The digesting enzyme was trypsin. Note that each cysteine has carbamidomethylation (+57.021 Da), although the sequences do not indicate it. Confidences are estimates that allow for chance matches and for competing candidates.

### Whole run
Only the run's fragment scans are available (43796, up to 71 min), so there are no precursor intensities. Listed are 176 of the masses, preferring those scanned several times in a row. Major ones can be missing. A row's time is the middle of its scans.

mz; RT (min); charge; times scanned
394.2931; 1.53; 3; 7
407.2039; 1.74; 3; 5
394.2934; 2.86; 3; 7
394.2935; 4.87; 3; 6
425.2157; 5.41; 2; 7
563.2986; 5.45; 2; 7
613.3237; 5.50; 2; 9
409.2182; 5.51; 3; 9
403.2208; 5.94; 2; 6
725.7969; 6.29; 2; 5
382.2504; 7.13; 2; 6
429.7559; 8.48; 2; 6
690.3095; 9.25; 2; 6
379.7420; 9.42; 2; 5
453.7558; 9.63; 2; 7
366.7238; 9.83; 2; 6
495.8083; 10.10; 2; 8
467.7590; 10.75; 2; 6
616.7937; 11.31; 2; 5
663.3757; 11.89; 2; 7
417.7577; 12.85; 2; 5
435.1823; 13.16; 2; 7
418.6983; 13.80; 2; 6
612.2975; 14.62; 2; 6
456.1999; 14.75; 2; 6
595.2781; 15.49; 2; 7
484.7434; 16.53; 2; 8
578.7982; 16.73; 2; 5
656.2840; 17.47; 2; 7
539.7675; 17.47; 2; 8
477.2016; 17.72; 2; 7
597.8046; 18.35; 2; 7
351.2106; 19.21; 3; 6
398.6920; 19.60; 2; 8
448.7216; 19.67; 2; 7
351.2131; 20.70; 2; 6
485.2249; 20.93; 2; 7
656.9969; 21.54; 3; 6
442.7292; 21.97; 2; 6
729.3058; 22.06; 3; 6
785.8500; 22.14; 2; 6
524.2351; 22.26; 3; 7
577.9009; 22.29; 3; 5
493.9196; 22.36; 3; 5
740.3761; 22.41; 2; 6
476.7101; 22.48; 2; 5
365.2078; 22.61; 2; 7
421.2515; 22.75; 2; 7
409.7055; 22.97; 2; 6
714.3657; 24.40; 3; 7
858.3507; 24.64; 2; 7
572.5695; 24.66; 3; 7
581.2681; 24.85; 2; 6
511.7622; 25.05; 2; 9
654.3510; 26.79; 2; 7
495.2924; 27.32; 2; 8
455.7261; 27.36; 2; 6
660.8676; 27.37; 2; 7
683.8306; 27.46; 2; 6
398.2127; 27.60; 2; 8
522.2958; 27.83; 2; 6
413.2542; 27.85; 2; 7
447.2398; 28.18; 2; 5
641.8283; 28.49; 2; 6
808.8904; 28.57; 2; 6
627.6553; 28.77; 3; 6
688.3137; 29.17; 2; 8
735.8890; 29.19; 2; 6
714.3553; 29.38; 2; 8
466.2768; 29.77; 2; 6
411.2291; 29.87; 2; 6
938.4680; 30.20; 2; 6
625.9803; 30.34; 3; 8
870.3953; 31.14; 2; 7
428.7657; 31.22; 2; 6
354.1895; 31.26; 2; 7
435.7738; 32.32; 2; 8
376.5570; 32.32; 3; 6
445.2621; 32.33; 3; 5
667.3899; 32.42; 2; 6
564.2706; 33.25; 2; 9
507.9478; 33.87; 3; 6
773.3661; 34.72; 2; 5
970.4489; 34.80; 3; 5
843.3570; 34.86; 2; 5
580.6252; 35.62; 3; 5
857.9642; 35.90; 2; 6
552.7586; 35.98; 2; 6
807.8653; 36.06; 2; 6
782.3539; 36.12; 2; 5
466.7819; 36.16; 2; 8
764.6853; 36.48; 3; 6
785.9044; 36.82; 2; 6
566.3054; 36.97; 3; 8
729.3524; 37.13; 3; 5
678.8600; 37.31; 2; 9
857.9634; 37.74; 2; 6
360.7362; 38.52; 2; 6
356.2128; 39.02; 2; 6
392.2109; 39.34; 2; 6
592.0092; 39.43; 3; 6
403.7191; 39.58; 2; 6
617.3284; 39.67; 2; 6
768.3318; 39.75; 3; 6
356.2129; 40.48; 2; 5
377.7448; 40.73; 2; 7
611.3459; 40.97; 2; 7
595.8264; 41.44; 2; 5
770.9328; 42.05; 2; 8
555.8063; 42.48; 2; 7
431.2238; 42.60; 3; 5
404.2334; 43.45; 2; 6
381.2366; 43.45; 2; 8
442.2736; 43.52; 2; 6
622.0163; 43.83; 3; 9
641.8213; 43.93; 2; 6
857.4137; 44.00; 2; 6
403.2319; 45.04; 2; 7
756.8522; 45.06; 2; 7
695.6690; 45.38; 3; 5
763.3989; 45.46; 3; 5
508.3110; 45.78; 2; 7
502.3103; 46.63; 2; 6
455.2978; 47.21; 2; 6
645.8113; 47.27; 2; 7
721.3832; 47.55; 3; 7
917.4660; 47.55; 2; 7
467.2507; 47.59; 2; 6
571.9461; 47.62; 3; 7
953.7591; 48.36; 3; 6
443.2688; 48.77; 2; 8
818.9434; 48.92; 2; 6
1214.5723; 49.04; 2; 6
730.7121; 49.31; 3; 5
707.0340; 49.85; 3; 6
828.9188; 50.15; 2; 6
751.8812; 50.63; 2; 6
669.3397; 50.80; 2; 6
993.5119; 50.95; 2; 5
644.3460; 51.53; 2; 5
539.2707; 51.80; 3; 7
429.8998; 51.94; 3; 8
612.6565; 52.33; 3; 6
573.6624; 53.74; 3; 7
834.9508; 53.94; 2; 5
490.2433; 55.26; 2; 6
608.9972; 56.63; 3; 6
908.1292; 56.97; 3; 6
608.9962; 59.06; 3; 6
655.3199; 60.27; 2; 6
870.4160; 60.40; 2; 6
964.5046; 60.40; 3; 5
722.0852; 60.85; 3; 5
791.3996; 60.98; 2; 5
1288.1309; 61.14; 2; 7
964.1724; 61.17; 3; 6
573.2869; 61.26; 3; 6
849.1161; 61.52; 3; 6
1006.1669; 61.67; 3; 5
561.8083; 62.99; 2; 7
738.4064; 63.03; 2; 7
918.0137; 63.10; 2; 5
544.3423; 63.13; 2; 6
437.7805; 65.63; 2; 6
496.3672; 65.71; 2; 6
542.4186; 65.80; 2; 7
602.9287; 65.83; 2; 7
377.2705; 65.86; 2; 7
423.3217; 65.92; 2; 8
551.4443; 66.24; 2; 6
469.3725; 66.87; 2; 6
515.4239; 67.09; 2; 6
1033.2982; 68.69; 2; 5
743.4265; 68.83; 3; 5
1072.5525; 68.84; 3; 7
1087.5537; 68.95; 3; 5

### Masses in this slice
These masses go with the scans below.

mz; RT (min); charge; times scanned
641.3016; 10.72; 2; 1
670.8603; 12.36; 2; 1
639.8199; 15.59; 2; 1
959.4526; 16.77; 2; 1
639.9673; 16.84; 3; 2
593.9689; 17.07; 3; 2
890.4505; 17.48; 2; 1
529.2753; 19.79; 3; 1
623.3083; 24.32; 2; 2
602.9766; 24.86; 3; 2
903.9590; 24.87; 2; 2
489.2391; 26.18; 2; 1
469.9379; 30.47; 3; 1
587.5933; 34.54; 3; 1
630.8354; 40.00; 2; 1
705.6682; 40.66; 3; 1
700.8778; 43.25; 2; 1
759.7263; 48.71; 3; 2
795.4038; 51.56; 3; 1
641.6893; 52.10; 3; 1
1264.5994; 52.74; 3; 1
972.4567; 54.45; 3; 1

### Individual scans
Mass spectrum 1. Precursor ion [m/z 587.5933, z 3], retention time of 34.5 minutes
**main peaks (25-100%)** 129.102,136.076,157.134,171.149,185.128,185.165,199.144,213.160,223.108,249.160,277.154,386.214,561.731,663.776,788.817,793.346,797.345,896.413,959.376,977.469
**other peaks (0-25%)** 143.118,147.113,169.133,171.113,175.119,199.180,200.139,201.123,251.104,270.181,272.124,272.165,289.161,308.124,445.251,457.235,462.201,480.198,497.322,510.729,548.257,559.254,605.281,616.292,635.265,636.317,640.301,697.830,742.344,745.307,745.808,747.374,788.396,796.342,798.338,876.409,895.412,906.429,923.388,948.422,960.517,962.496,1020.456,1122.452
Assigned peaks: y1 +R 175.119 | y3 +GG 289.161 | y5 +GV 445.251 | y6 +C 605.281 | y7 +H 742.344 | y9 2+ +GC 480.198 | y10 +Y 1122.452 | y10 2+ 561.731 | y11 2+ +F 635.265 | y12 2+ +G 663.776 | y13 2+ +Y 745.307 | y14 2+ +S 788.817 | b2 +AL 185.128 | a2 157.134 | int. SYG 308.124 | Y immonium 136.076 | y13 2+ isotope 745.808
Best hit: ALSYGFYGCHCGVGGR [99%]

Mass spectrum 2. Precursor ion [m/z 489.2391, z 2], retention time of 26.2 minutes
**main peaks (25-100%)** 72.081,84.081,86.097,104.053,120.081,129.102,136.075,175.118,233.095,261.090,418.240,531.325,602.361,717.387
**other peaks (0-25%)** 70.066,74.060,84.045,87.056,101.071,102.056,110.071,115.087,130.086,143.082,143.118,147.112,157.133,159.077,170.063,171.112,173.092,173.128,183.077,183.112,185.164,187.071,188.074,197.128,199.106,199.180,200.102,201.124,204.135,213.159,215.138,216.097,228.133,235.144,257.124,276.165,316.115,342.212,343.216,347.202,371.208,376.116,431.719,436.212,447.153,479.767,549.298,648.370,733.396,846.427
Assigned peaks: y1 +R 175.118 | y2 +T 276.165 | y3 +A 347.202 | y4 +A 418.240 | y5 +L 531.325 | y6 +A 602.361 | y7 +D 717.387 | y8 +E 846.427 | b2 +ME 261.090 | b3 +D 376.116 | b4 +A 447.153 | a2 233.095 | int. AA-CO 115.087 | int. AA 143.082 | int. DA-CO 159.077 | int. AT 173.092 | int. DA 187.071 | int. EDA 316.115 | T immonium 74.060 | E-H2O immonium 84.045 | L/I immonium 86.097 | E immonium 102.056 | M immonium 104.053
Best hit: MEDALAATR [99%]

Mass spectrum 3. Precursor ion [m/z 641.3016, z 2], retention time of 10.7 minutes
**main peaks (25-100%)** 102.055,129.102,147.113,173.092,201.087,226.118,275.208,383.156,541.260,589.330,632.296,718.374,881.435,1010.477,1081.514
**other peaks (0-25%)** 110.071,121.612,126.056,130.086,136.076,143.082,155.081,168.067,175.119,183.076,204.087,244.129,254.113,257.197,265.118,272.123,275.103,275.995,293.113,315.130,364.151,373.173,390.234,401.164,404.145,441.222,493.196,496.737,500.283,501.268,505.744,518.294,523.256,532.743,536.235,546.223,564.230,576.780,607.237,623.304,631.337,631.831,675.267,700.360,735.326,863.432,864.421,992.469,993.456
Assigned peaks: y1 +K 147.113 | y2 +K 275.208 | y3 +D 390.234 | y4 +Q 518.294 | y5 +A 589.330 | y6 +E 718.374 | y7 +Y 881.435 | y7 2+ 441.222 | y8 +E 1010.477 | y8 2+ 505.744 | y9 +A 1081.514 | y9 2+ 541.260 | y10 2+ +A 576.780 | b2 +EA 201.087 | b3 +A 272.123 | b4 +E 401.164 | b5 +Y 564.230 | y1-H2O 129.102 | y1-NH3 130.086 | y2-H2O 257.197 | y4-H2O 500.283 | y4-NH3 501.268 | y6-H2O 700.360 | y7-H2O 863.432 | y8-H2O 992.469 | y8-NH3 993.456 | y8-H2O 2+ 496.737 | y9-NH3 2+ 532.743 | b2-H2O 183.076 | b3-H2O 254.113 | b4-H2O 383.156 | b5-H2O 546.223 | b6-H2O 675.267 | a1 102.055 | a2 173.092 | a3 244.129 | a4 373.173 | a5 536.235 | p-H2O 2+ 632.296 | int. AA 143.082 | int. EY-CO 265.118 | int. EY-H2O 275.103 | int. EY 293.113 | int. AQD 315.130 | int. AEY 364.151 | int. AEYE 493.196 | Y immonium 136.076
Best hit: EAAEYEAQDKK [99%]

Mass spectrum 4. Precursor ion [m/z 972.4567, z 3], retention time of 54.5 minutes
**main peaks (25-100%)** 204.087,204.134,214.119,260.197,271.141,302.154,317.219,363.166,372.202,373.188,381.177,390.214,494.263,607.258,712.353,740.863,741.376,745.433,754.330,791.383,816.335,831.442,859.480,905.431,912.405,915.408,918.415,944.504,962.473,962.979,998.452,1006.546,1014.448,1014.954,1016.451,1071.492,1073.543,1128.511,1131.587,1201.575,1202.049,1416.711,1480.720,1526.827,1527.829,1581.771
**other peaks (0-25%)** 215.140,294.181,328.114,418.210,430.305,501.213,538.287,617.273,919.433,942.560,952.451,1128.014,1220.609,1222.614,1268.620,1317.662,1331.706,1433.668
Assigned peaks: y2 +LK 260.197 | y4 +YD 538.287 | y9 1220.609 | y17 2+ 1014.448 | y19 2+ +NI 1128.014 | b4-H2O 381.177 | b5-H2O 494.263 | b12-NH3 1201.575 | y17 2+ isotope 1014.954 | y19 2+ isotope 1128.511
Best hit: EAPTIFNIGSTSDCAEYDKYIYDLK with an M+2 precursor [60%]; or EAPTIFN(deam)IGSTSDCAEYDKYIYDLK with an M+1 precursor [25%]
Deamidation and a 13C precursor both add about 1 Da.

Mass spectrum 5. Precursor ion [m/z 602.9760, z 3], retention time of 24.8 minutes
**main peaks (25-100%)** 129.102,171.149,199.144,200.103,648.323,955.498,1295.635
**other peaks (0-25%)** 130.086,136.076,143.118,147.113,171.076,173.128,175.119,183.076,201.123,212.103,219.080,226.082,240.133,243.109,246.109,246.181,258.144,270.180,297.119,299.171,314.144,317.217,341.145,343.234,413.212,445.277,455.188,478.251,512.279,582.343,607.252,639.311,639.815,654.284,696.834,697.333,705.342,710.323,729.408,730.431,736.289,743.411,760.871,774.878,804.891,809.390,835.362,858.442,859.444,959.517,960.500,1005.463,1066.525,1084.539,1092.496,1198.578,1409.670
Assigned peaks: y1 +K 147.113 | y2 +V 246.181 | y3 +A 317.217 | y4 +Q 445.277 | y6 +FH 729.408 | y7 +E 858.442 | y8 +P 955.498 | y8 2+ 478.251 | y9 +E 1084.539 | y10 +N 1198.578 | y11 +P 1295.635 | y11 2+ 648.323 | y12 +N 1409.670 | y12 2+ 705.342 | y14 2+ +AQ 804.891 | b2 +VV 199.144 | b3 +A 270.180 | b5 +QN 512.279 | y1-H2O 129.102 | y1-NH3 130.086 | y9-H2O 1066.525 | y11-H2O 2+ 639.311 | y11-NH3 2+ 639.815 | y12-NH3 2+ 696.834 | a2 171.149 | int. AQ 200.103 | int. NP 212.103 | int. QN 243.109 | int. VAQ 299.171 | int. AQN 314.144 | int. PNE 341.145 | int. VAQN 413.212 | int. NPNE 455.188 | int. PEFHQA 710.323 | y12-NH3 2+ isotope 697.333
Best hit: VVAQNPNEPEFHQAVK [99%]

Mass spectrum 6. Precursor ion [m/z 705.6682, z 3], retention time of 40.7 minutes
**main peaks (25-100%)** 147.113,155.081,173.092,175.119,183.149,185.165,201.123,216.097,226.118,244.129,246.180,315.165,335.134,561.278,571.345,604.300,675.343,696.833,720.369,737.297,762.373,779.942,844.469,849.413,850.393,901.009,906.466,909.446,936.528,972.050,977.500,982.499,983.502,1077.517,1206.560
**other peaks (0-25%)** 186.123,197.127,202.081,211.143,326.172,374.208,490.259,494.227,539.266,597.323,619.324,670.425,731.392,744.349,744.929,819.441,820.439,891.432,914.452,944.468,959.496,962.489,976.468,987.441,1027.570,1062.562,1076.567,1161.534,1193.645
Assigned peaks: y1 +K 147.113 | y4 +SQQ 490.259 | y5 +N 604.300 | y6 +A 675.343 | y7 +S 762.373 | y8 +F 909.446 | y15 2+ 891.432 | y17 2+ +GI 976.468 | b6 720.369 | b7 +E 849.413 | b8 +L 962.489 | b9 +D 1077.517 | b9 2+ 539.266 | b10 +E 1206.560 | y7-H2O 744.349 | b8-H2O 944.468
Best hit: YGITREELDEFSANSQQK [99%]

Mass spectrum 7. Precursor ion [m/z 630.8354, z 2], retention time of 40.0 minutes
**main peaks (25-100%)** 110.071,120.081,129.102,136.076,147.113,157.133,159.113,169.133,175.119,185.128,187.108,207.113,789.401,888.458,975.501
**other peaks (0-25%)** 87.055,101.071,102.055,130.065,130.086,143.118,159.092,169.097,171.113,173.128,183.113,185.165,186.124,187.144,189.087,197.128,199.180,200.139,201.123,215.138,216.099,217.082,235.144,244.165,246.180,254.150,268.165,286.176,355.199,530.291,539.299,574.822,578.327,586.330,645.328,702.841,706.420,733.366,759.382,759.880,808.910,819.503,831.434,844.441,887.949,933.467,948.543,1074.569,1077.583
Assigned peaks: y1 +K 147.113 | y2 +V 246.180 | y7 789.401 | y8 +V 888.458 | y9 +S 975.501 | y10 +V 1074.569 | b2 +SV 187.108 | b3 +V 286.176 | y1-H2O 129.102 | y1-NH3 130.086 | b2-H2O 169.097 | b3-H2O 268.165 | b4-H2O 355.199 | a2 159.113 | E immonium 102.055
Best hit: SVVSVGDEIEVK [99%]

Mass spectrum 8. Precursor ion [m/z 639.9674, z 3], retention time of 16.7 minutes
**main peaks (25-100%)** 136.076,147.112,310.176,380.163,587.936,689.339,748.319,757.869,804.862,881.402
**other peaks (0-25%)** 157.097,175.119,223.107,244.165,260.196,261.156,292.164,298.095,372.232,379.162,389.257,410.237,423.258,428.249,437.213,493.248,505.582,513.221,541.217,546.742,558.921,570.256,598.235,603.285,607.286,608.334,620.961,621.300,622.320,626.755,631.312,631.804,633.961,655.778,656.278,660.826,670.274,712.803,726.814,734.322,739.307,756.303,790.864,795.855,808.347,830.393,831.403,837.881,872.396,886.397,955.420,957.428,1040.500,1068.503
Assigned peaks: y1 +K 147.112 | y2 +Y 310.176 | y3 +I 423.258 | y5 +NA 608.334 | y12 2+ 660.826 | y13 2+ +G 689.339 | y14 2+ +H 757.869 | y15 2+ +C 837.881 | y15 3+ 558.921 | y16 2+ +S 881.402 | y16 3+ 587.936 | y17 3+ +V 620.961 | b2 +GV 157.097 | b5 +SCH 541.217 | b6 +G 598.235 | b8 +SA 756.303 | b13 2+ 655.778 | b14 2+ +N 712.803 | b15 2+ +A 748.319 | b16 2+ +I 804.862 | b17 2+ +Y 886.397 | y2-H2O 292.164 | y16-H2O 2+ 872.396 | b15-H2O 2+ 739.307 | b16-H2O 2+ 795.855 | a5 513.221 | p-H2O 3+ 633.961 | int. CH 298.095 | Y immonium 136.076
Best hit: GVSCHGSAPERGDNAIYK [99%]

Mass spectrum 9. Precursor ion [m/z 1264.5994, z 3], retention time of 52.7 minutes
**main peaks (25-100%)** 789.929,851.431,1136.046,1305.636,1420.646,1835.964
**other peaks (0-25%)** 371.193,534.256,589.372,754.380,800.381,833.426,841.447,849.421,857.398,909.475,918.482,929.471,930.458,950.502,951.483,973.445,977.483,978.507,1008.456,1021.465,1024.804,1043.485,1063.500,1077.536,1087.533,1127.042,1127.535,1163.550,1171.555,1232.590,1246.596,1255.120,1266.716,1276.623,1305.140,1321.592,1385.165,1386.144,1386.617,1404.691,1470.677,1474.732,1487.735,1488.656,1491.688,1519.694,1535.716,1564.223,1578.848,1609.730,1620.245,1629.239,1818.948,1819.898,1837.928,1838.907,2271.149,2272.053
Assigned peaks: y6 754.380 | y7 +P 851.431 | y8 +V 950.502 | y21 2+ 1136.046 | y22 2+ +A 1171.555 | y24 2+ +PL 1276.623 | y25 2+ +G 1305.140 | y26 2+ +C 1385.165 | y29 2+ +PGF 1535.716 | y30 2+ +G 1564.223 | b3 +LEQ 371.193 | b4 +Y 534.256 | b9 1021.465 | b14 1519.694 | b27 2+ 1420.646 | y7-H2O 833.426 | y21-H2O 2+ 1127.042 | y21-NH3 2+ 1127.535 | y31-NH3 2+ 1620.245 | a14 1491.688 | y25 2+ isotope 1305.636
Best hit: LEQYEGPGFCGPLAPGTGGPFTTCHAHVPPESFFK with an M+2 precursor [90%]

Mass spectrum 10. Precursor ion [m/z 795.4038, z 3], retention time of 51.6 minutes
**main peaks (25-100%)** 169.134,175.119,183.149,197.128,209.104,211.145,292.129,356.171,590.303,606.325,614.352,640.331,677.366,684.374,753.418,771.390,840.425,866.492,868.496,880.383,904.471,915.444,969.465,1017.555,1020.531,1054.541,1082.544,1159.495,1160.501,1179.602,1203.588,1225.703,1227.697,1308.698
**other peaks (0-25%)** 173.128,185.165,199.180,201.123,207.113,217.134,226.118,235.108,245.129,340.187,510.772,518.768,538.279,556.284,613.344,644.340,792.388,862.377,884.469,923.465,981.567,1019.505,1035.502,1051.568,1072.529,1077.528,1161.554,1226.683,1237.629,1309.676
Assigned peaks: y6 684.374 | y8 +AI 868.496 | y9 +I 981.567 | y11 +PF 1225.703 | y11 2+ 613.344 | b2 +AH 209.104 | b3 +F 356.171 | b5 +SI 556.284 | b9 915.444 | b11 +ED 1159.495 | b19 2+ 1019.505 | b5-H2O 538.279 | b11 isotope 1160.501
Best hit: AHFSISNSAEDPFIAIHAESKL [90%]

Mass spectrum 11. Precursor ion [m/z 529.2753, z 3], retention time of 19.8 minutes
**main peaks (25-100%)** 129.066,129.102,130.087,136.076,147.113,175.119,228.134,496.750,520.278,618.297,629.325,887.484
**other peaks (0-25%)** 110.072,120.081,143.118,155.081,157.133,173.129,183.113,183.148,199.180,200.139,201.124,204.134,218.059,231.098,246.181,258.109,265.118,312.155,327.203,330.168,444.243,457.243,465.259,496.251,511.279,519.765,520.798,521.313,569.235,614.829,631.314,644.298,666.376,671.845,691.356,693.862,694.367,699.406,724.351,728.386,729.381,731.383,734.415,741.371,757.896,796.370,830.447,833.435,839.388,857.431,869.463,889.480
Assigned peaks: y1 +K 147.113 | y6 691.356 | y8 +PV 887.484 | y8 2+ 444.243 | y11 2+ +NNI 614.829 | y13 2+ +GT 693.862 | y14 2+ +A 729.381 | y15 2+ +G 757.896 | b2 +AG 129.066 | y1-H2O 129.102 | y1-NH3 130.087 | y8-H2O 869.463 | b7-NH3 569.235 | int. PVD 312.155 | y13 2+ isotope 694.367
Best hit: AGAGTNNIPVDKATEK [90%]

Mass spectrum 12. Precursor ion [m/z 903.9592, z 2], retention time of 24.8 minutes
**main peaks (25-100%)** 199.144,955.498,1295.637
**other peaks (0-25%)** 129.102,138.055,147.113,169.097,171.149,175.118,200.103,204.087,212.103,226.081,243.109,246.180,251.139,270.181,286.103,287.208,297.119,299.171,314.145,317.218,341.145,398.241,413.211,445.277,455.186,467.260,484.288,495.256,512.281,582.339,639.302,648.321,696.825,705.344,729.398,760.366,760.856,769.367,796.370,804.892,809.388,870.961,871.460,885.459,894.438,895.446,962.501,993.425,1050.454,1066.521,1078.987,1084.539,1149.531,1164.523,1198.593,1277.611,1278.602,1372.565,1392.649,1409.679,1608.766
The same neutral mass as scan 5, in a different charge state and at about the same time. Recurring here: that scan's y8, y9, y10, y11, y11 2+, y12, y12 2+ and y14 2+.
Assigned peaks: y1 +K 147.113 | y2 +V 246.180 | y3 +A 317.218 | y4 +Q 445.277 | y5 +H 582.339 | y6 +F 729.398 | y8 +PE 955.498 | y9 +E 1084.539 | y10 +N 1198.593 | y11 +P 1295.637 | y11 2+ 648.321 | y12 +N 1409.679 | y12 2+ 705.344 | y13 2+ +Q 769.367 | y14 +A 1608.766 | y14 2+ 804.892 | b2 +VV 199.144 | b3 +A 270.181 | b4 +Q 398.241 | b5 +N 512.281 | y1-H2O 129.102 | y9-H2O 1066.521 | y11-NH3 1278.602 | y12-NH3 1392.649 | y12-NH3 2+ 696.825 | y13-H2O 2+ 760.366 | y13-NH3 2+ 760.856 | y14-NH3 2+ 796.370 | b5-NH3 495.256 | a2 171.149 | a5 484.288 | p-NH3 2+ 895.446 | int. AQ 200.103 | int. NP 212.103 | int. QN 243.109 | int. VAQ 299.171 | int. AQN 314.145 | int. PNE 341.145 | int. VAQN 413.211 | int. NPNE 455.186
Best hit: VVAQNPNEPEFHQAVK [99%]

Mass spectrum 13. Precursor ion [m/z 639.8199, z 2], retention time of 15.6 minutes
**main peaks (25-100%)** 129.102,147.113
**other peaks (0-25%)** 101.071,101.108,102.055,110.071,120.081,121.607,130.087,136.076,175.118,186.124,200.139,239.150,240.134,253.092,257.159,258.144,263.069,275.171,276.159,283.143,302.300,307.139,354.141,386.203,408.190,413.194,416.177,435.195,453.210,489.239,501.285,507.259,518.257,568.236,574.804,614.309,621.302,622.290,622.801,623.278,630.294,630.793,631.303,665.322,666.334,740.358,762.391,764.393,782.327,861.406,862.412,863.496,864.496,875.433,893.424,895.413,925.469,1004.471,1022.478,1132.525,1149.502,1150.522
Assigned peaks: y1 +K 147.113 | y2 +Q 275.171 | y4 +NE 518.257 | y5 +F 665.322 | y6 +V 764.393 | y7 +E 893.424 | y8 +E 1022.478 | y9 +Q 1150.522 | b2 +KQ 257.159 | b3 +E 386.203 | b5 +EV 614.309 | b7 +FN 875.433 | b8 +E 1004.471 | b9 +Q 1132.525 | y1-H2O 129.102 | y1-NH3 130.087 | y2-NH3 258.144 | b2-H2O 239.150 | b2-NH3 240.134 | a1 101.108 | p-NH3 2+ 631.303 | Q immonium 101.071 | E immonium 102.055 | F immonium 120.081
Best hit: KQEEVFNEQK [99%]

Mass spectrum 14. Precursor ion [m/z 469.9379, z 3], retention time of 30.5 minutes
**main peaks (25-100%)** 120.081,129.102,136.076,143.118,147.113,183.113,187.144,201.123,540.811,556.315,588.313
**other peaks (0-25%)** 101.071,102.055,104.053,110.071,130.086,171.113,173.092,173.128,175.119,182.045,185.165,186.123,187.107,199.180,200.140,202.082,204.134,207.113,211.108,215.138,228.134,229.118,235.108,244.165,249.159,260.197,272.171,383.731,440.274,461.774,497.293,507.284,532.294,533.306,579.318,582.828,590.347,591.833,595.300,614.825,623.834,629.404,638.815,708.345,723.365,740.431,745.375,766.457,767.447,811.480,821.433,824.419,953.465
Assigned peaks: y1 +K 147.113 | y2 +I 260.197 | y3 2+ +L 187.144 | y5 +QQ 629.404 | y6 +H 766.457 | y6 2+ 383.731 | y7 2+ +L 440.274 | y8 2+ +N 497.293 | y9 2+ +S 540.811 | y10 2+ +V 590.347 | b2 +EV 229.118 | y1-H2O 129.102 | y1-NH3 130.086 | y9-NH3 2+ 532.294 | b2-H2O 211.108 | a1 102.055 | a2 201.123 | Q immonium 101.071 | H immonium 110.071
Best hit: EVVSNLHQQLIK [99%]

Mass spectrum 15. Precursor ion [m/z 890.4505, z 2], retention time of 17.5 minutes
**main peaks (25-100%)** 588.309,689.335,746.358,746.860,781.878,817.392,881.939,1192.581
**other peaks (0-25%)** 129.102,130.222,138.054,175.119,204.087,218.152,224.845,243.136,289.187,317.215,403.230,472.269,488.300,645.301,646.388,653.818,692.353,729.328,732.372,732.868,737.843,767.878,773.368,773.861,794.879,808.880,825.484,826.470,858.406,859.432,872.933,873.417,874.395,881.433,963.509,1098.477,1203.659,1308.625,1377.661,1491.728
Assigned peaks: y2 +AK 218.152 | y3 +A 289.187 | y4 +N 403.230 | y6 +NA 588.309 | y8 +ND 817.392 | y11 +GSH 1098.477 | y13 +PI 1308.625 | y14 2+ +R 732.868 | b4 472.269 | b8 826.470 | b9 +H 963.509 | b11 +ND 1192.581 | b12 2+ +N 653.818 | b13 +A 1377.661 | b13 2+ 689.335 | b14 +N 1491.728 | b14 2+ 746.358 | b15 2+ +A 781.878 | y1-H2O 129.102 | b12-NH3 2+ 645.301 | b14-NH3 2+ 737.843 | b15-NH3 2+ 773.368 | b16-NH3 2+ 808.880 | p-H2O 2+ 881.433 | p-NH3 2+ 881.939 | b14 2+ isotope 746.860
Best hit: ALMRPIGSHNDNANAAK [99%]

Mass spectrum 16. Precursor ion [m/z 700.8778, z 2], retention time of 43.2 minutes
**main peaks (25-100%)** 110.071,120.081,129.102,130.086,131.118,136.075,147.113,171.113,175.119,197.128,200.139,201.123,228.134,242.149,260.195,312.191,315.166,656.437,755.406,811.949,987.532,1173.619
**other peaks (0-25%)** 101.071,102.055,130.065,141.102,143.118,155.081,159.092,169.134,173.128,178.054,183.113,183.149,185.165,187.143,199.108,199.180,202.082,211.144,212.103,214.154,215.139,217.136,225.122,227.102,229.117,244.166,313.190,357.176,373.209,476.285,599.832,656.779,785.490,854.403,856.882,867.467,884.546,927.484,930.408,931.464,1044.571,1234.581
Assigned peaks: y1 +K 147.113 | y2 +I 260.195 | y6 656.437 | y8 +VE 884.546 | y9 +C 1044.571 | y10 +E 1173.619 | b2 +NI 228.134 | b3 +E 357.176 | y1-H2O 129.102 | y1-NH3 130.086 | a2 200.139 | E immonium 102.055
Best hit: NIECVEPVVTIK [99%]

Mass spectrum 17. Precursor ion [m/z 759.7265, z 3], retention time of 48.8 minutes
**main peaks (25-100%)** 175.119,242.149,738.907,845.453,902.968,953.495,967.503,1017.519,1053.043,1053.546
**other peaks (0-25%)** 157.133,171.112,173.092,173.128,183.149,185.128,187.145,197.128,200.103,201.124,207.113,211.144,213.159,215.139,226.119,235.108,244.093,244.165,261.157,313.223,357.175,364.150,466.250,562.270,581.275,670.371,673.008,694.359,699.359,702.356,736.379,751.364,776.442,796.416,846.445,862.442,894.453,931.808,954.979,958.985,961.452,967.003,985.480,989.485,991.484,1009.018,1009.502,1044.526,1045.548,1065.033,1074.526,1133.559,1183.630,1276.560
Assigned peaks: y1 +R 175.119 | y6 776.442 | y9 +PFY 1183.630 | y10 2+ +R 670.371 | y11 2+ +H 738.907 | y13 2+ +NV 845.453 | y14 2+ +D 902.968 | y15 2+ +T 953.495 | y16 2+ +Q 1017.519 | y17 2+ +A 1053.043 | b2 +AT 173.092 | b13 2+ 751.364 | y14-NH3 2+ 894.453 | y16-NH3 2+ 1009.018 | y17-NH3 2+ 1044.526 | b3-H2O 226.119 | y17 2+ isotope 1053.546
Best hit: ATAQTDNVHRPFYPMLIFR [99%]

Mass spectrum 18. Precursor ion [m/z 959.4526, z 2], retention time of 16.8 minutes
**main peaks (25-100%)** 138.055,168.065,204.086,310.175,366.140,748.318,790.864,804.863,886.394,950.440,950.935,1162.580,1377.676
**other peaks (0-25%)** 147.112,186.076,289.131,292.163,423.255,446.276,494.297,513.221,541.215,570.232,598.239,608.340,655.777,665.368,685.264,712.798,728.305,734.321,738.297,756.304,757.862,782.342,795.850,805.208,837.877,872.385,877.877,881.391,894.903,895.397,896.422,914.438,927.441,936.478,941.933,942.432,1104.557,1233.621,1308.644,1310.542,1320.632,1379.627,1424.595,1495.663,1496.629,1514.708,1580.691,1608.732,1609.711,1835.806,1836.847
The same neutral mass as scan 8, at another charge and at about the same time. Shared peaks include scan 8's b17 2+, y1, y2, y3, y5, y14 2+, y15 2+ and y16 2+.
Assigned peaks: y1 +K 147.112 | y2 +Y 310.175 | y3 +I 423.255 | y4 +A 494.297 | y5 +N 608.340 | y8 +RGD 936.478 | y10 +PE 1162.580 | y11 +A 1233.621 | y12 +S 1320.632 | y13 +G 1377.676 | y14 +H 1514.708 | y14 2+ 757.862 | y15 2+ +C 837.877 | y16 2+ +S 881.391 | b5 541.215 | b6 +G 598.239 | b7 +S 685.264 | b8 +A 756.304 | b13 1310.542 | b13 2+ 655.777 | b14 +N 1424.595 | b14 2+ 712.798 | b15 +A 1495.663 | b15 2+ 748.318 | b16 +I 1608.732 | b16 2+ 804.863 | b17 2+ +Y 886.394 | y2-H2O 292.163 | y16-H2O 2+ 872.385 | b8-H2O 738.297 | b16-H2O 2+ 795.850 | b17-NH3 2+ 877.877 | a5 513.221 | p-H2O 2+ 950.440 | p-NH3 2+ 950.935
Best hit: GVSCHGSAPERGDNAIYK [90%]

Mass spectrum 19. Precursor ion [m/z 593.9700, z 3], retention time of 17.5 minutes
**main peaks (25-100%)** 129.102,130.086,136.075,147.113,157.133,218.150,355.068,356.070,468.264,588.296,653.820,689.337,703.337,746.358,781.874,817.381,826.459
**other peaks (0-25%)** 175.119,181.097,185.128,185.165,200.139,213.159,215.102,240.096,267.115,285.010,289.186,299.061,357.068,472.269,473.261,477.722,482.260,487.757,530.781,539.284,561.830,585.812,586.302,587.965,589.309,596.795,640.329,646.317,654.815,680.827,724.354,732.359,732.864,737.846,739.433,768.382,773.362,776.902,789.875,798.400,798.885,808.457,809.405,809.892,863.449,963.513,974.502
Same neutral mass as scan 15, in a different charge state and at about the same time. Recurring here: scan 15's b12 2+, b13 2+, b14 2+, b15 2+, y2, y3, y8 and y14 2+.
Assigned peaks: y1 +K 147.113 | y2 +A 218.150 | y3 +A 289.186 | y7 703.337 | y8 +N 817.381 | y9 2+ +H 477.722 | y13 2+ 654.815 | y14 2+ +R 732.864 | b2 +AL 185.128 | b4 +MR 472.269 | b7 +PIG 739.433 | b8 +S 826.459 | b9 +H 963.513 | b9 2+ 482.260 | b10 2+ +N 539.284 | b11 2+ +D 596.795 | b12 2+ +N 653.820 | b13 2+ +A 689.337 | b14 2+ +N 746.358 | b15 2+ +A 781.874 | y1-H2O 129.102 | y1-NH3 130.086 | y2-H2O 200.139 | y14-NH3 2+ 724.354 | y15-NH3 2+ 789.875 | b8-H2O 808.457 | b9-H2O 2+ 473.261 | b13-NH3 2+ 680.827 | b14-NH3 2+ 737.846 | b15-NH3 2+ 773.362 | a2 157.133 | p-H2O 3+ 587.965 | p-NH3 3+ 588.296
Best hit: ALMRPIGSHNDNANAAK [99%]

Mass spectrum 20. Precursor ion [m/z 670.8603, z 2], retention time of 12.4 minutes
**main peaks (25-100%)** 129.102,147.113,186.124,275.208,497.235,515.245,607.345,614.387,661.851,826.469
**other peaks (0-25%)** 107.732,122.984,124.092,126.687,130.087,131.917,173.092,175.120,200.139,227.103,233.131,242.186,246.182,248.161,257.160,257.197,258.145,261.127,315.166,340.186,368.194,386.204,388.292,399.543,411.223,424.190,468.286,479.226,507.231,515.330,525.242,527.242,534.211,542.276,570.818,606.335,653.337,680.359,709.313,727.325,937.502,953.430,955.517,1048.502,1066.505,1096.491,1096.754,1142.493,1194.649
Assigned peaks: y1 +K 147.113 | y2 +K 275.208 | y3 +I 388.292 | y5 +PE 614.387 | y7 +PD 826.469 | y8 +E 955.517 | y10 2+ +GK 570.818 | y11 2+ +A 606.335 | b4 386.204 | b5 +E 515.245 | b7 +PD 727.325 | b9 +PE 953.430 | b10 +I 1066.505 | y1-H2O 129.102 | y1-NH3 130.087 | y2-H2O 257.197 | y8-H2O 937.502 | y11-NH3 1194.649 | b4-H2O 368.194 | b5-H2O 497.235 | b7-H2O 709.313 | b10-H2O 1048.502 | b10-NH3 2+ 525.242 | a2 173.092 | p-H2O 2+ 661.851 | int. GK 186.124 | int. EP 227.103 | int. IK 242.186 | int. AGK 257.160 | int. KE 258.145 | int. GKE 315.166 | int. PEI 340.186 | int. PEIK 468.286 | int. PDPEIK 680.359
Best hit: EAGKEPDPEIKK [90%]

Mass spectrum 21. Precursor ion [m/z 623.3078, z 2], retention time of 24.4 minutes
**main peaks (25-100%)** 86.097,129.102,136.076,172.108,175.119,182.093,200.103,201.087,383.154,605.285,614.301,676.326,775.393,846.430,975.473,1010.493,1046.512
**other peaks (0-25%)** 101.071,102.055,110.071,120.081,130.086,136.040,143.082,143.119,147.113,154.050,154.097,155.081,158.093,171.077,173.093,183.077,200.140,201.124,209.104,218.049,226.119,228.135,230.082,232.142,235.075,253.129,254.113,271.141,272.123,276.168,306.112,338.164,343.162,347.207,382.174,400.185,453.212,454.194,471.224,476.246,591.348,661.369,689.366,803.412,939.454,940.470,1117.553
Assigned peaks: y1 +R 175.119 | y2 +T 276.168 | y3 +A 347.207 | y4 +E 476.246 | y5 +E 605.285 | y6 +A 676.326 | y7 +V 775.393 | y8 +A 846.430 | y9 +E 975.473 | y10 +A 1046.512 | y11 +A 1117.553 | b2 +QA 200.103 | b3 +A 271.141 | b4 +E 400.185 | b5 +A 471.224 | y1-NH3 158.093 | b2-H2O 182.093 | b2-NH3 183.077 | b3-H2O 253.129 | b3-NH3 254.113 | b4-H2O 382.174 | b4-NH3 383.154 | b5-H2O 453.212 | b5-NH3 454.194 | a1 101.071 | a2 172.108 | p-H2O 2+ 614.301 | int. AA 143.082 | int. AT-H2O 155.081 | int. AT 173.093 | int. AE 201.087 | int. AAE 272.123 | int. AAEA 343.162 | E immonium 102.055
Best hit: QAAEAVAEEATR [99%]

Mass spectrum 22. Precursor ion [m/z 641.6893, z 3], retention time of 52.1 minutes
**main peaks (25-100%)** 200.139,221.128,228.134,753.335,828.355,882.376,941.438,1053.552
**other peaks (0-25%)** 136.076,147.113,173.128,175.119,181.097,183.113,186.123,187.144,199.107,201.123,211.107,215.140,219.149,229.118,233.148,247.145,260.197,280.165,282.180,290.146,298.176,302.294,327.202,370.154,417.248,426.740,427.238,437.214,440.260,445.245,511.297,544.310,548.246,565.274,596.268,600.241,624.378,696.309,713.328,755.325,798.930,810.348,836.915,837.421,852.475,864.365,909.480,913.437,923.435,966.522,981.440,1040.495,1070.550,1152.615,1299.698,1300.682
Assigned peaks: y1 +K 147.113 | y4 +GHV 440.260 | y5 +A 511.297 | y8 +PML 852.475 | y8 2+ 426.740 | y10 +GG 966.522 | y11 +S 1053.552 | y12 +V 1152.615 | y16 2+ 798.930 | b2 +IN 228.134 | b3 +V 327.202 | b6 +PTV 624.378 | b2-NH3 211.107 | a2 200.139 | int. VPT-H2O 280.165 | int. VPT 298.176 | int. PTVF 445.245 | int. PTVFV 544.310 | y8 2+ isotope 427.238
Best hit: INVPTVFVSGGPMLAGHVK [99%]

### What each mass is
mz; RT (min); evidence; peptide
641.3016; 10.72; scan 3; EAAEYEAQDKK
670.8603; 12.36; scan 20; EAGKEPDPEIKK
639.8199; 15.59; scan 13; KQEEVFNEQK
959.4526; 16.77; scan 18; GVSCHGSAPERGDNAIYK
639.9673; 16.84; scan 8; GVSCHGSAPERGDNAIYK
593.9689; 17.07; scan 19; ALMRPIGSHNDNANAAK
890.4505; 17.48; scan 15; ALMRPIGSHNDNANAAK
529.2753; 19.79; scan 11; AGAGTNNIPVDKATEK
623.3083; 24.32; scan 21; QAAEAVAEEATR
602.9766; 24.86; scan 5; VVAQNPNEPEFHQAVK
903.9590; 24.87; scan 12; VVAQNPNEPEFHQAVK
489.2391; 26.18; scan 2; MEDALAATR
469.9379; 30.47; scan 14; EVVSNLHQQLIK
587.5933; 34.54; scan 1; ALSYGFYGCHCGVGGR
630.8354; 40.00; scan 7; SVVSVGDEIEVK
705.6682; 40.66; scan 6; YGITREELDEFSANSQQK
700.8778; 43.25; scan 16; NIECVEPVVTIK
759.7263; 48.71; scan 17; ATAQTDNVHRPFYPMLIFR
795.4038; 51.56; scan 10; AHFSISNSAEDPFIAIHAESKL
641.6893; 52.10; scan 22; INVPTVFVSGGPMLAGHVK
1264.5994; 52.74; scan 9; LEQYEGPGFCGPLAPGTGGPFTTCHAHVPPESFFK with an M+2 precursor
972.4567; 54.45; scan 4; EAPTIFNIGSTSDCAEYDKYIYDLK with an M+2 precursor (uncertain)